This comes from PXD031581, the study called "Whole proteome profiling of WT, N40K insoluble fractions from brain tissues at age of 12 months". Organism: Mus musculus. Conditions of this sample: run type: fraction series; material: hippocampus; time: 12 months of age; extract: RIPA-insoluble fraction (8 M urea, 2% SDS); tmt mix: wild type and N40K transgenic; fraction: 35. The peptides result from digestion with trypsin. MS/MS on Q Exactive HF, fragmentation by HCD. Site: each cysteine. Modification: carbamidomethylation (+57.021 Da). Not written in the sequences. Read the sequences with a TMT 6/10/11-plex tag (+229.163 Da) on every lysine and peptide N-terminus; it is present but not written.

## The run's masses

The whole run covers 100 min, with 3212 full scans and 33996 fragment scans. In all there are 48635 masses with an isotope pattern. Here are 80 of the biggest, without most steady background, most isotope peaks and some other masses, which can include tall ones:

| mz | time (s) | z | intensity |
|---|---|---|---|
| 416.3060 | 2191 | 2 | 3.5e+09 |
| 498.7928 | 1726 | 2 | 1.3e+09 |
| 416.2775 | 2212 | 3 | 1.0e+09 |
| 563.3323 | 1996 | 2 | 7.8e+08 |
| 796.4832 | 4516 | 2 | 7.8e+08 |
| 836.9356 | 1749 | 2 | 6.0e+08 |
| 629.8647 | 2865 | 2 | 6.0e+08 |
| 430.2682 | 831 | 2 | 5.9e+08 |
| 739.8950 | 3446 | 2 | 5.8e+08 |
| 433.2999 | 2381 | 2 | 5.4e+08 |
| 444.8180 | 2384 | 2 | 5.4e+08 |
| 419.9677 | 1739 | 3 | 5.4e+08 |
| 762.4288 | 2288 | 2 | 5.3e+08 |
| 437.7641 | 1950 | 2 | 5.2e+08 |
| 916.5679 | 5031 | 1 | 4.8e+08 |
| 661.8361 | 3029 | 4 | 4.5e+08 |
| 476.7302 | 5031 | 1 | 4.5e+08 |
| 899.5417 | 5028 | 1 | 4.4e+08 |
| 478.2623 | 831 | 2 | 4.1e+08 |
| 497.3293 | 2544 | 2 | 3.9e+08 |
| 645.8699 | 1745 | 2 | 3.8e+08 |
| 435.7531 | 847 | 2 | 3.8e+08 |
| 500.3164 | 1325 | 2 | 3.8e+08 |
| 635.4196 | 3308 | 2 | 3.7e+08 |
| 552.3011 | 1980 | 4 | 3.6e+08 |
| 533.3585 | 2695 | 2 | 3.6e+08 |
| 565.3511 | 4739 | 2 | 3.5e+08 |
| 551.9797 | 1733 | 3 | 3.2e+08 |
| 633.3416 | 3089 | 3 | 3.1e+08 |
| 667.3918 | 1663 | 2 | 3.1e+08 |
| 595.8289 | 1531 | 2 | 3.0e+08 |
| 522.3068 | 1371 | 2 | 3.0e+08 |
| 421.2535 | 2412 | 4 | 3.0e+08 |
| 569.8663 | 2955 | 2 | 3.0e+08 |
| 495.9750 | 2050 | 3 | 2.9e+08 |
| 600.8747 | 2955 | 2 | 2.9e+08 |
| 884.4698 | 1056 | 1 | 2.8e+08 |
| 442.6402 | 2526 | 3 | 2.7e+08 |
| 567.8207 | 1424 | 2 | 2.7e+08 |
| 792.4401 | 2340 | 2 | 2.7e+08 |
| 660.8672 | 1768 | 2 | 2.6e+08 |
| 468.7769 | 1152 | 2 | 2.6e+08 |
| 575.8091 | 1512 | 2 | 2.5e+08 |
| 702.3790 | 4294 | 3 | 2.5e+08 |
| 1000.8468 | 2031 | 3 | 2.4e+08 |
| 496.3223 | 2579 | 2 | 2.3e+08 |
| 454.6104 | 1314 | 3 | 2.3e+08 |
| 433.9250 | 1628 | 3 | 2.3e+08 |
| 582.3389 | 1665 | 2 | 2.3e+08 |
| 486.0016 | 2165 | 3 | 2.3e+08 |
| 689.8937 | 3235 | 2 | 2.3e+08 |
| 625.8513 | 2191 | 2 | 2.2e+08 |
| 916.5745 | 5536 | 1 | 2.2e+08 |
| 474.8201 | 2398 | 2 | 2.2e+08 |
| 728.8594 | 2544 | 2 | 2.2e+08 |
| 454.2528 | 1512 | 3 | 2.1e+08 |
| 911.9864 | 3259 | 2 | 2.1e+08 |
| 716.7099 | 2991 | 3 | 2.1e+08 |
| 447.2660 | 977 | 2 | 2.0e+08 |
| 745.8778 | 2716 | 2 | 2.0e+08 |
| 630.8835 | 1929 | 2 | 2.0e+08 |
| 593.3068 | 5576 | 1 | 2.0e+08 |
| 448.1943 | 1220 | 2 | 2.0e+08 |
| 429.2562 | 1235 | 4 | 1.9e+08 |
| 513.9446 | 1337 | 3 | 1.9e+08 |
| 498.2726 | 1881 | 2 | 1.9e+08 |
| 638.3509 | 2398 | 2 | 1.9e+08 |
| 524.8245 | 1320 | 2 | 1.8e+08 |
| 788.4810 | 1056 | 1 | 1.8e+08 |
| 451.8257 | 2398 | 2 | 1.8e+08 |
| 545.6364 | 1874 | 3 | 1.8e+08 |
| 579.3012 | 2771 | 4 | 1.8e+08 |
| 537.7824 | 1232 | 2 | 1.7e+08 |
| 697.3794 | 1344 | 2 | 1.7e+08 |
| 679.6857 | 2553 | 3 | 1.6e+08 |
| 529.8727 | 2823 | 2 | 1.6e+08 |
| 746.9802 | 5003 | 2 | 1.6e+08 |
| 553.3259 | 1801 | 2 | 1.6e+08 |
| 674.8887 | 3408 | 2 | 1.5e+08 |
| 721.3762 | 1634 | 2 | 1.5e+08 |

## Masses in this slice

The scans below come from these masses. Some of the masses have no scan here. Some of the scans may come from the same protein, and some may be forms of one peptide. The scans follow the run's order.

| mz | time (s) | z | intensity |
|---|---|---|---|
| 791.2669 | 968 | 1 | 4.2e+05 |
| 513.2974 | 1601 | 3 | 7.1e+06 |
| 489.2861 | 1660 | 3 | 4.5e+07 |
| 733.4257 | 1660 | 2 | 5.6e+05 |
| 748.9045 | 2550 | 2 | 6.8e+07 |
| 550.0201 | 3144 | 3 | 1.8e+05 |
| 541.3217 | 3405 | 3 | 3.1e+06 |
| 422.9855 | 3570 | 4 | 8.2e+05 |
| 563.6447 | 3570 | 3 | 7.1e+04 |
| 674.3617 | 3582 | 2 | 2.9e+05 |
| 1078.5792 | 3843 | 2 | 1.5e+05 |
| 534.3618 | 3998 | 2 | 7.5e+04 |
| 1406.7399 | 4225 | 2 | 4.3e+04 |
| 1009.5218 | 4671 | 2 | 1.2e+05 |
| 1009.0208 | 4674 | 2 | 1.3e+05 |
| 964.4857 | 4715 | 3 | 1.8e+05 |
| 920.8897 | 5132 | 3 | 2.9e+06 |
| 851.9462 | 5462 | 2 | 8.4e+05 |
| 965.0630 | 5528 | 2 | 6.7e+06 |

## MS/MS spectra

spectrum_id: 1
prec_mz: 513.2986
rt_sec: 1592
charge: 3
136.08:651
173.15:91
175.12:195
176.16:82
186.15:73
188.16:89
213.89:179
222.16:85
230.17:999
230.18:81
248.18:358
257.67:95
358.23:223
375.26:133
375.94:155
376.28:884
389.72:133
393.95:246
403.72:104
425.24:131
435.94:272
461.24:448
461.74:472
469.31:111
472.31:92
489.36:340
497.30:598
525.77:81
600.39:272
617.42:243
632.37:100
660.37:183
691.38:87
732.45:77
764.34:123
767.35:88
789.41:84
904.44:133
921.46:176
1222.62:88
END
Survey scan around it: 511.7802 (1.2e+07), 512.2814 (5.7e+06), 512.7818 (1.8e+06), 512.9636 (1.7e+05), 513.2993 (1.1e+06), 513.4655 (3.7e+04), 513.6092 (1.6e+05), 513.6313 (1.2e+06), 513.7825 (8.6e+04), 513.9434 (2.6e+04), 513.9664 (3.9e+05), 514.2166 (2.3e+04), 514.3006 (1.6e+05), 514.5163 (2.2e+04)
Best match: QRYEDQLK
Confidence in the match: 0.99
Close rivals: n/a
Protein: ATPase family AAA domain-containing protein 3A (Atad3a, Q925I1)
Annotation:
  136.08 imm. Y
  230.17 intact tag
  257.67 b2(2+)
  358.23 b1
  376.28 y1
  403.72 b4(2+)
  461.24 b5(2+)
  461.74 b5(2+) isotope
  489.36 y2
  497.30 b2-NH3
  600.39 y3-NH3
  617.42 y3
  660.37 b3-NH3
  732.45 y4
  789.41 b4-NH3
  904.44 b5-NH3
  921.46 b5

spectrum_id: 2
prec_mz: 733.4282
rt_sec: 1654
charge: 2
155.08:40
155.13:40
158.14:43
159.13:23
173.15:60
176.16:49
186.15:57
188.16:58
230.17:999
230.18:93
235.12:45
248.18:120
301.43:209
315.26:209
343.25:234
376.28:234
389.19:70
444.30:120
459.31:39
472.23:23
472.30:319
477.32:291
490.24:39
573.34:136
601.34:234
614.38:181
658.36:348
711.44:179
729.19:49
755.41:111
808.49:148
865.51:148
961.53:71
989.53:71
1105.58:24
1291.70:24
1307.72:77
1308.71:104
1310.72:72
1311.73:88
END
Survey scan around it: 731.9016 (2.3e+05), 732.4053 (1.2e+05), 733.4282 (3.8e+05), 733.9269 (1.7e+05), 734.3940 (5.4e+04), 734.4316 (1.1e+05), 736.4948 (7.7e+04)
Best match: LEEGPPHTK
Confidence in the match: 0.99
Close rivals: n/a
Protein: Solute carrier family 12 member 6 (Slc12a6, Q924N4) (or a close relative)
Annotation:
  155.08 int. GP
  230.17 intact tag
  235.12 int. PH
  315.26 a1
  343.25 b1
  376.28 y1
  389.19 int. GPPH
  444.30 a2
  459.31 y2-H2O
  472.30 b2
  477.32 y2
  573.34 a3
  601.34 b3
  614.38 y3
  658.36 b4
  711.44 y4
  755.41 b5
  808.49 y5
  865.51 y6
  961.53 a7
  989.53 b7
  1105.58 y8-H2O

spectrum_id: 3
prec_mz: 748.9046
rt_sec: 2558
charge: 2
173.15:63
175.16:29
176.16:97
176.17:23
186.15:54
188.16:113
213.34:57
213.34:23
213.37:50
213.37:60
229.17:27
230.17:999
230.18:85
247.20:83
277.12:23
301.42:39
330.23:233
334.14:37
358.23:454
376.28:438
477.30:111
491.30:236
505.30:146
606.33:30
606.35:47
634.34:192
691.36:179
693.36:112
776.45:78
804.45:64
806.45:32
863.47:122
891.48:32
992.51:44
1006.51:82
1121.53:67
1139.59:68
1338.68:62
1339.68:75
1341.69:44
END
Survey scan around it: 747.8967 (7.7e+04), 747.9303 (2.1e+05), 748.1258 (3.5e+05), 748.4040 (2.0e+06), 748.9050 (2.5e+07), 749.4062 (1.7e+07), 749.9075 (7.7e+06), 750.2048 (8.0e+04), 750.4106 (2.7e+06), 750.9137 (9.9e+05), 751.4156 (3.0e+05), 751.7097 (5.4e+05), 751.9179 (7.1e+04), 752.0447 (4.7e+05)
Best match: QFEGLSDDK
Confidence in the match: 0.99
Close rivals: n/a
Protein: Erlin-2 (Erlin2, Q8BFZ9)
Annotation:
  230.17 intact tag
  277.12 int. FE
  330.23 a1
  334.14 int. FEG
  358.23 b1
  376.28 y1
  477.30 a2
  491.30 y2
  505.30 b2
  606.33 y3
  606.35 a3
  634.34 b3
  691.36 b4
  693.36 y4
  776.45 a5
  804.45 b5
  806.45 y5
  863.47 y6
  891.48 b6
  992.51 y7
  1006.51 b7
  1121.53 b8
  1139.59 y8

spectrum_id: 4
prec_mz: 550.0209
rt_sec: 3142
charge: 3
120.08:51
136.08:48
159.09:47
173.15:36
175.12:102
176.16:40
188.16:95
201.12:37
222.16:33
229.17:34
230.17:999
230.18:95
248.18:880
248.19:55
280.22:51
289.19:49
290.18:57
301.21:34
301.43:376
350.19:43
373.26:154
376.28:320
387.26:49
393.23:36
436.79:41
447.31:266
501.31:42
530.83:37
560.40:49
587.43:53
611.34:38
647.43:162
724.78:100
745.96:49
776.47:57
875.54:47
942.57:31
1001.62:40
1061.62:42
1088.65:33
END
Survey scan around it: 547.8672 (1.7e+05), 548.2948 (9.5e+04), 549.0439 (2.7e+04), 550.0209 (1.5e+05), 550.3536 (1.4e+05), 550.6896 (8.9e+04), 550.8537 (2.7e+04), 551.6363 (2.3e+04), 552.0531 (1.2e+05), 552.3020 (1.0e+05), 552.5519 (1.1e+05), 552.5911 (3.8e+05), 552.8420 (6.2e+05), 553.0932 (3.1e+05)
Best match: KWVESIAK
Confidence in the match: 0.99
Close rivals: n/a
Protein: Son of sevenless homolog 2 (Sos2, Q02384)
Annotation:
  159.09 imm. W
  230.17 intact tag
  376.28 y1
  387.26 b2(2+)
  436.79 b3(2+)
  447.31 y2
  501.31 b4(2+)
  560.40 y3
  587.43 b1
  647.43 y4
  776.47 y5
  875.54 y6
  1001.62 b4
  1061.62 y7
  1088.65 b5

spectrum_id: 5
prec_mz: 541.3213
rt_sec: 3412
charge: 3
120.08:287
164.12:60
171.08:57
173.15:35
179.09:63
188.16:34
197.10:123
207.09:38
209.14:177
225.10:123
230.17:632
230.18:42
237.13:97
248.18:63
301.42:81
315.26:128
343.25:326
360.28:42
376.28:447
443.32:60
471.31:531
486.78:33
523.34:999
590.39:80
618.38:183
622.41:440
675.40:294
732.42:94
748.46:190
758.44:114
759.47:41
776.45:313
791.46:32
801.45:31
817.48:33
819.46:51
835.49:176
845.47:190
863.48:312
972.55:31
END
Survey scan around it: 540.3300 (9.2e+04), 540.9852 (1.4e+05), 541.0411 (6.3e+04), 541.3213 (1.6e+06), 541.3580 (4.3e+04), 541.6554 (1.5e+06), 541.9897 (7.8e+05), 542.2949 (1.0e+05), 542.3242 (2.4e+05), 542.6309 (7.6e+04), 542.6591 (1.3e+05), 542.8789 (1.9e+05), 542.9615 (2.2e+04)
Best match: LQFGTSHVFK
Confidence in the match: 0.99
Close rivals: n/a
Protein: Afadin (Afdn, Q9QZQ1)
Annotation:
  120.08 imm. F
  197.10 int. SH-CO
  207.09 int. SH-H2O
  209.14 int. HV-CO
  225.10 int. SH
  230.17 intact tag
  237.13 int. HV
  315.26 a1
  343.25 b1
  376.28 y1
  443.32 a2
  471.31 b2
  523.34 y2
  590.39 a3
  618.38 b3
  622.41 y3
  675.40 b4
  748.46 a5
  758.44 b5-H2O
  759.47 y4
  776.45 b5
  835.49 a6
  845.47 b6-H2O
  863.48 b6

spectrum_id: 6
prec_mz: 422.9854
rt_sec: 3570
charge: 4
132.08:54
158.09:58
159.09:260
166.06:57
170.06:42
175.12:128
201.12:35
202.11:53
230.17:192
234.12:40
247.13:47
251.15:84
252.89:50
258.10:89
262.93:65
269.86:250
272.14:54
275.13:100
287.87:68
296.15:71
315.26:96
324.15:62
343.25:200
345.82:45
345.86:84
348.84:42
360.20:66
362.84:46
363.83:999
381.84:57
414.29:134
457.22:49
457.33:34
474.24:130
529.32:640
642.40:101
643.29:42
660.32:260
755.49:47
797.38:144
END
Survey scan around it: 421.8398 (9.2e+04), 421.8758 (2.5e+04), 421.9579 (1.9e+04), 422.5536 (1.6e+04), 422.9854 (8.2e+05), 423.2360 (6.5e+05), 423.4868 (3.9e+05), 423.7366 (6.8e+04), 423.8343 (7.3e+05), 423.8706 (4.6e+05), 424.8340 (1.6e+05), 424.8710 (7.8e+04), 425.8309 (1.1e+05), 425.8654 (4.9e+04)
Best match: LADIIHHWNANR
Confidence in the match: 0.99
Close rivals: n/a
Protein: Afadin (Afdn, Q9QZQ1)
Annotation:
  158.09 y1-NH3
  159.09 imm. W
  175.12 y1
  230.17 intact tag
  247.13 int. HH-CO
  251.15 int. IH
  272.14 y2-NH3
  275.13 int. HH
  296.15 int. HW-CO
  315.26 a1
  324.15 int. HW
  343.25 b1
  360.20 y3
  414.29 b2
  457.22 y4-NH3
  474.24 y4
  529.32 b3
  642.40 b4
  643.29 y5-NH3
  660.32 y5
  755.49 b5
  797.38 y6

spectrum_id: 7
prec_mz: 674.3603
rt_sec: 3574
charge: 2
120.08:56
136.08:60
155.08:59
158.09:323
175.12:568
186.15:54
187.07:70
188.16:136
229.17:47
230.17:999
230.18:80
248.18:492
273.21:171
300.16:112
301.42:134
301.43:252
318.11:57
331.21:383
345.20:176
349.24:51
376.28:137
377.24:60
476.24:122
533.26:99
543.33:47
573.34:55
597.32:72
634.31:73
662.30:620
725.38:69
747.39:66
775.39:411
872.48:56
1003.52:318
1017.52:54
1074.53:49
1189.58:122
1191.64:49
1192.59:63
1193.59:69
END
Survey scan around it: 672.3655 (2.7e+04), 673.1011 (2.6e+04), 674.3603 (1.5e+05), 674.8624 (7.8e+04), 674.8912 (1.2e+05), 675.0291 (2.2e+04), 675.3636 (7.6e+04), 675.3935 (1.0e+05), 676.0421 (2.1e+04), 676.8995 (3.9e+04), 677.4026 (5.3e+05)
Best match: DMGELIEGVR
Confidence in the match: 0.99
Close rivals: n/a
Protein: Regulator of G-protein signaling 12 (Rgs12, Q8CGE9)
Annotation:
  158.09 y1-NH3
  175.12 y1
  187.07 int. GE
  230.17 intact tag
  300.16 int. GEL
  318.11 int. MGE
  331.21 y3
  345.20 b1
  476.24 b2
  533.26 b3
  573.34 y5
  634.31 a4
  662.30 b4
  747.39 a5
  775.39 b5
  872.48 y8
  1003.52 y9
  1017.52 b7
  1074.53 b8

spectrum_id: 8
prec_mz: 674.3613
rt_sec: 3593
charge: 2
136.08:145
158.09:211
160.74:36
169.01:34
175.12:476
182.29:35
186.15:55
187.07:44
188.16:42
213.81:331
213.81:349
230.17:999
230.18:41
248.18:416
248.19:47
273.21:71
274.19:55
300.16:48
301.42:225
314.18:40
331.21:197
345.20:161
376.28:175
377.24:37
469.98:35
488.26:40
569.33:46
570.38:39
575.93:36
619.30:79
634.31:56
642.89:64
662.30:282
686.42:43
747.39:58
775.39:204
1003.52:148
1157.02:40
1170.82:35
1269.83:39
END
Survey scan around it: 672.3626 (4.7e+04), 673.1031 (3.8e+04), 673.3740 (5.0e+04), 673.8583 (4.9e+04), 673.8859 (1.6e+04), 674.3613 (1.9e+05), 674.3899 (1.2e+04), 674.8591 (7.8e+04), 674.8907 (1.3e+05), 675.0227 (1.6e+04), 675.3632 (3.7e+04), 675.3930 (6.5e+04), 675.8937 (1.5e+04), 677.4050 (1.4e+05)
The same precursor as scan 7 and at about the same time. Shared peaks include scan 7's b1, b4, b5, y1, y3 and y9.
Best match: DMGELIEGVR
Confidence in the match: 0.99
Close rivals: n/a
Protein: Regulator of G-protein signaling 12 (Rgs12, Q8CGE9)
Annotation:
  158.09 y1-NH3
  175.12 y1
  230.17 intact tag
  274.19 y2
  300.16 int. GEL
  314.18 y3-NH3
  331.21 y3
  345.20 b1
  634.31 a4
  662.30 b4
  686.42 y6
  747.39 a5
  775.39 b5
  1003.52 y9

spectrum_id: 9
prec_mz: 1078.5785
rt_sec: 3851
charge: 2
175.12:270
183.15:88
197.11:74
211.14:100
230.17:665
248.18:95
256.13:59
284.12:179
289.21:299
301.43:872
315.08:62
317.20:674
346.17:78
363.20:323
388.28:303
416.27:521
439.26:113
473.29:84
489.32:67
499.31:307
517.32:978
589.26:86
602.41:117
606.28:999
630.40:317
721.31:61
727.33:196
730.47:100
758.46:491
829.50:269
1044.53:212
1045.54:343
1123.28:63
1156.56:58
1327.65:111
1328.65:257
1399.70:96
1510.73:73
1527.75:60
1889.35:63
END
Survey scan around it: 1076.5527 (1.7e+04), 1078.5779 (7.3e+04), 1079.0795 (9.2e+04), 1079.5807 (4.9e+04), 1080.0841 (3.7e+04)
Best match: SVTIQAPGEPLLDNESTR
Confidence in the match: 0.99
Close rivals: n/a
Protein: Vang-like protein 2 (Vangl2, Q91ZD4)
Annotation:
  175.12 y1
  183.15 int. PL-CO
  211.14 int. PL
  230.17 intact tag
  284.12 int. PGE
  289.21 a1
  317.20 b1
  346.17 y3-NH3
  363.20 y3
  388.28 a2
  416.27 b2
  439.26 int. PLLD
  489.32 a3
  499.31 b3-H2O
  517.32 b3
  589.26 y5-NH3
  602.41 a4
  606.28 y5
  630.40 b4
  721.31 y6
  730.47 a5
  758.46 b5
  829.50 b6
  1044.53 y9
  1156.56 y10-NH3
  1327.65 y12

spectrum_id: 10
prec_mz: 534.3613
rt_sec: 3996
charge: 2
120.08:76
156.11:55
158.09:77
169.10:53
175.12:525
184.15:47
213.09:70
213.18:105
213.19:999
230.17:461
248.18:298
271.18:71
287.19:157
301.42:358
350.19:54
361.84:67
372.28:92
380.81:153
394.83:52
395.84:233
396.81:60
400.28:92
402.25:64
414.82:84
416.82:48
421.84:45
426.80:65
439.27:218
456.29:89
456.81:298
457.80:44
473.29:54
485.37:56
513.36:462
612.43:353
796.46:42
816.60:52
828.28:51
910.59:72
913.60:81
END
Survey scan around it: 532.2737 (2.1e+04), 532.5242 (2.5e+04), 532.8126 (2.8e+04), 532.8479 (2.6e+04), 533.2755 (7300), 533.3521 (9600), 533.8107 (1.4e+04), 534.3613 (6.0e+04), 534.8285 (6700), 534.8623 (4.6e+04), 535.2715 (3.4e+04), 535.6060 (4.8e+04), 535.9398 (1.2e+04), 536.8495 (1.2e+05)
Best match: GLLVPALR
Confidence in the match: 0.95
Close rivals: n/a
Protein: Son of sevenless homolog 2 (Sos2, Q02384)
Annotation:
  158.09 y1-NH3
  175.12 y1
  230.17 intact tag
  271.18 y2-NH3
  287.19 b1
  372.28 a2
  400.28 b2
  439.27 y4-NH3
  456.29 y4
  485.37 a3
  513.36 b3
  612.43 b4

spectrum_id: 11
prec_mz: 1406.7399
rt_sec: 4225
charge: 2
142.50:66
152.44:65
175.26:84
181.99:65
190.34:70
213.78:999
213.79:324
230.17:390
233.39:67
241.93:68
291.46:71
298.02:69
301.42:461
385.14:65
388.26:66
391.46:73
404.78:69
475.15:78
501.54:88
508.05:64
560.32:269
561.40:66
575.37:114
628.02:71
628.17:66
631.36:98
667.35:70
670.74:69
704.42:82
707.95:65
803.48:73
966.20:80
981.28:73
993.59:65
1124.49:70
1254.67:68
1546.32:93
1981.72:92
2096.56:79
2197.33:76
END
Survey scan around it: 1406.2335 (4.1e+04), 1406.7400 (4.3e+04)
Best match: QTTAPATMSTAASGTTMGLVEQAK at M+1
Confidence in the match: 0.60
Close rivals: another sequence or form 0.40
Protein: Calcium/calmodulin-dependent protein kinase type II subunit beta (Camk2b, P28652), if the peptide is right
Annotation:
  230.17 intact tag
  560.32 b3
  575.37 y3
  631.36 b4
  704.42 y4
  803.48 y5

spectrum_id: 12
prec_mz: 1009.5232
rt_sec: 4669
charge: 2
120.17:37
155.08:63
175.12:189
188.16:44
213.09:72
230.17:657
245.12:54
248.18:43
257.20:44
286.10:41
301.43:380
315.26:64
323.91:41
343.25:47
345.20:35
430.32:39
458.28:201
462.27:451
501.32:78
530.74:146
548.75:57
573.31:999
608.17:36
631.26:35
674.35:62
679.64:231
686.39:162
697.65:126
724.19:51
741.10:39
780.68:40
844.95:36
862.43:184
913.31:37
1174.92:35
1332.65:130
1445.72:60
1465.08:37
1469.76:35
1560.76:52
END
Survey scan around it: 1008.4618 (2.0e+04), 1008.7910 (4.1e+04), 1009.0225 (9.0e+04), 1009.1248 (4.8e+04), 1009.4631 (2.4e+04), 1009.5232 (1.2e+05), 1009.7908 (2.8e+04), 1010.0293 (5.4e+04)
Best match: IDDIPGLSDTSPDLSSR at M+1
Confidence in the match: 0.99
Close rivals: n/a
Protein: Solute carrier family 12 member 6 (Slc12a6, Q924N4)
Annotation:
  155.08 int. PG
  175.12 y1
  213.09 int. PD
  230.17 intact tag
  245.12 y2-NH3
  315.26 a1
  343.25 b1
  458.28 b2
  462.27 y4
  573.31 b3
  674.35 y6
  686.39 b4
  862.43 y8

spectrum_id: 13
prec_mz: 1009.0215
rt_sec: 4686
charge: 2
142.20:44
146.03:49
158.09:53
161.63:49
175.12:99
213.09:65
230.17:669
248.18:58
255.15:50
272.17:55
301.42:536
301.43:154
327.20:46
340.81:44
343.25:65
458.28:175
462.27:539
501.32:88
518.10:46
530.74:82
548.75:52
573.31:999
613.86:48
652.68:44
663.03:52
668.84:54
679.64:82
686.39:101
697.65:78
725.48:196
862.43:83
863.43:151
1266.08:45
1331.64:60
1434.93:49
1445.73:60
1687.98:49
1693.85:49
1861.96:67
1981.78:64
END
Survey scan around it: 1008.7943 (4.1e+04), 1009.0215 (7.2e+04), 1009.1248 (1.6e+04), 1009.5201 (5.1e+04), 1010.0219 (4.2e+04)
Best match: IDDIPGLSDTSPDLSSR
Confidence in the match: 0.90
Close rivals: n/a
Protein: Solute carrier family 12 member 6 (Slc12a6, Q924N4)
Annotation:
  158.09 y1-NH3
  175.12 y1
  213.09 int. PD
  230.17 intact tag
  343.25 b1
  458.28 b2
  462.27 y4
  573.31 b3
  686.39 b4
  862.43 y8
  1331.64 y13

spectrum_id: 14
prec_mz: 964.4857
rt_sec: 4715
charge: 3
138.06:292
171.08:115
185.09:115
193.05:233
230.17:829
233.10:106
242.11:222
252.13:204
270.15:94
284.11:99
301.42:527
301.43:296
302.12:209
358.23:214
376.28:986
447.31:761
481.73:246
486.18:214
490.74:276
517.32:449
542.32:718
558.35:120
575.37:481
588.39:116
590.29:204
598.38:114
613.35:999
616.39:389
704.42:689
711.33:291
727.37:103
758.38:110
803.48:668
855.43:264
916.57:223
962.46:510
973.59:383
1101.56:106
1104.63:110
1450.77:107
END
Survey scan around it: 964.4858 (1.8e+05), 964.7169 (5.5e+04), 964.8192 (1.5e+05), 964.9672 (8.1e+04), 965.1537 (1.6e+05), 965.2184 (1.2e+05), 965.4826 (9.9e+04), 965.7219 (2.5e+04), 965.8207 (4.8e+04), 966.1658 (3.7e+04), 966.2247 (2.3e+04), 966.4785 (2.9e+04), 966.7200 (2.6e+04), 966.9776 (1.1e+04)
Best match: QT[Phospho]TAPATMSTAASGTTMGLVEQAK
Confidence in the match: 0.55
Close rivals: QTT[Phospho]APATMSTAASGTTMGLVEQAK 0.40
The fragments leave the site open.
Protein: Calcium/calmodulin-dependent protein kinase type II subunit beta (Camk2b, P28652)
Annotation, taking the likeliest candidate:
  230.17 intact tag
  233.10 int. TM
  252.13 int. TAP-H2O
  270.15 int. TAP
  358.23 b1
  376.28 y1
  447.31 y2
  542.32 b3-H3PO4
  558.35 y3-NH3
  575.37 y3
  613.35 b4-H3PO4
  704.42 y4
  711.33 b4
  803.48 y5
  916.57 y6
  962.46 b7-H2O
  973.59 y7
  1104.63 y8
  1450.77 y12

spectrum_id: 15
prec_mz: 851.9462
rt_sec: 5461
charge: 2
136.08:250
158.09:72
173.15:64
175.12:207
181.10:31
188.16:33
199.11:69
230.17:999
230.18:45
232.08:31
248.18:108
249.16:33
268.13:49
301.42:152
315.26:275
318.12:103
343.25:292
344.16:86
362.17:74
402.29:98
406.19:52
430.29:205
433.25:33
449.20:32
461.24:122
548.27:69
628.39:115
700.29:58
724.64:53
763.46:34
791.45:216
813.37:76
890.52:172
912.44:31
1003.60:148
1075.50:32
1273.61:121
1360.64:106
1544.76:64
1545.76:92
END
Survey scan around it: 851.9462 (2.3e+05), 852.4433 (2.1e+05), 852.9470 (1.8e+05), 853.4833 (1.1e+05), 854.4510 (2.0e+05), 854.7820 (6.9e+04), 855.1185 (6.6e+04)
Best match: LSPTYVLYMACR
Confidence in the match: 0.99
Close rivals: n/a
Protein: Afadin (Afdn, Q9QZQ1)
Annotation:
  136.08 imm. Y
  158.09 y1-NH3
  175.12 y1
  181.10 int. PT-H2O
  199.11 int. PT
  230.17 intact tag
  232.08 int. AC
  315.26 a1
  318.12 y2-NH3
  343.25 b1
  344.16 int. PTY-H2O
  362.17 int. PTY
  402.29 a2
  406.19 y3
  430.29 b2
  449.20 int. SPTY
  461.24 int. PTYV
  628.39 b4
  700.29 y5
  763.46 a5
  791.45 b5
  813.37 y6
  890.52 b6
  912.44 y7
  1003.60 b7
  1075.50 y8
  1273.61 y10
  1360.64 y11

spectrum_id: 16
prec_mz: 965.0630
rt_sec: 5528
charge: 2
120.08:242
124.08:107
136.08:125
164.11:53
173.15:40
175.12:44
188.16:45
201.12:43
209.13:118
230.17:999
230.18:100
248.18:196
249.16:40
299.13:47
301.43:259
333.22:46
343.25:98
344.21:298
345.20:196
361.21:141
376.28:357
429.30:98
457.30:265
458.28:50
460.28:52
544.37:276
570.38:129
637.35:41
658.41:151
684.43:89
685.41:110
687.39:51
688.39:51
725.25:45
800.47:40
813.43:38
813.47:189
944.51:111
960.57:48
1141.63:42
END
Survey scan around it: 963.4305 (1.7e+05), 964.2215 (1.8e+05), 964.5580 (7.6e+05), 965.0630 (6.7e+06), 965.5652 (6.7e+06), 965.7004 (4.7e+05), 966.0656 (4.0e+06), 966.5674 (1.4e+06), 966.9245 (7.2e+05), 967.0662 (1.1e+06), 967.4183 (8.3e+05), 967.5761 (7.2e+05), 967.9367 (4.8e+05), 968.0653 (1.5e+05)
Best match: NLIN[Deamidated]QMLTINPAK
Confidence in the match: 0.55
Close rivals: NLINQ[Deamidated]MLTINPAK 0.40
The fragments leave the site open.
Protein: Calcium/calmodulin-dependent protein kinase type II subunit beta (Camk2b, P28652) (or a close relative)
Annotation, taking the likeliest candidate:
  230.17 intact tag
  344.21 b1
  376.28 y1
  429.30 a2
  457.30 b2
  544.37 y3
  570.38 b3
  658.41 y4
  685.41 b4
  813.47 b5
  944.51 b6

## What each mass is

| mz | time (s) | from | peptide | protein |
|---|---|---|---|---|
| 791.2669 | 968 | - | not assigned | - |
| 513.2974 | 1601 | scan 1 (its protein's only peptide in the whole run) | QRYEDQLK | Atad3a (rests on one peptide) |
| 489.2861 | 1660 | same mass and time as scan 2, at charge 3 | LEEGPPHTK | Slc12a6 (or a close relative) |
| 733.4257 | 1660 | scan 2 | LEEGPPHTK | Slc12a6 (or a close relative) |
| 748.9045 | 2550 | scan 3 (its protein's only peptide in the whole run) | QFEGLSDDK | Erlin2 (rests on one peptide) |
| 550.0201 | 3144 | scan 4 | KWVESIAK | Sos2 |
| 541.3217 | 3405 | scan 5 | LQFGTSHVFK | Afdn |
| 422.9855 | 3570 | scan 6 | LADIIHHWNANR | Afdn |
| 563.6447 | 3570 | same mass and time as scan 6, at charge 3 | LADIIHHWNANR | Afdn |
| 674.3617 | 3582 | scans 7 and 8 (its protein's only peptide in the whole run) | DMGELIEGVR | Rgs12 (rests on one peptide) |
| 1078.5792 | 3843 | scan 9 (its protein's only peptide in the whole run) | SVTIQAPGEPLLDNESTR | Vangl2 (rests on one peptide) |
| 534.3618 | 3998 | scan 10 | GLLVPALR | Sos2 |
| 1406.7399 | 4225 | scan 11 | QTTAPATMSTAASGTTMGLVEQAK at M+1 (uncertain) | Camk2b, if the peptide is right |
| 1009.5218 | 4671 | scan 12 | IDDIPGLSDTSPDLSSR at M+1 | Slc12a6 |
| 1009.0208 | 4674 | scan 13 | IDDIPGLSDTSPDLSSR | Slc12a6 |
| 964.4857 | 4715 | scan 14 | QT[Phospho]TAPATMSTAASGTTMGLVEQAK (site uncertain) | Camk2b |
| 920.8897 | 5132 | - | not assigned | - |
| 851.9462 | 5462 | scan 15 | LSPTYVLYMACR | Afdn |
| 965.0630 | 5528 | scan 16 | NLIN[Deamidated]QMLTINPAK (site uncertain) | Camk2b (or a close relative) |

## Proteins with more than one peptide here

- Scans 2, 12 and 13: 2 peptides of Solute carrier family 12 member 6 (Slc12a6, Q924N4). These scans cover residues 22-38 and 745-753 of its 1150 residues. 1 of the peptides could also come from a close relative.
- Scans 4 and 10: 2 peptides of Son of sevenless homolog 2 (Sos2, Q02384). These scans cover residues 21-28 and 727-734 of its 1333 residues.
- Scans 5, 6 and 15: 3 peptides of Afadin (Afdn, Q9QZQ1). These scans cover residues 13-24, 489-498 and 632-643 of its 1820 residues.
- Scans 14 and 16: 2 peptides of Calcium/calmodulin-dependent protein kinase type II subunit beta (Camk2b, P28652). These scans cover residues 247-259 and 319-342 of its 542 residues. 1 of the peptides could also come from a close relative. Scan 11 may belong here too.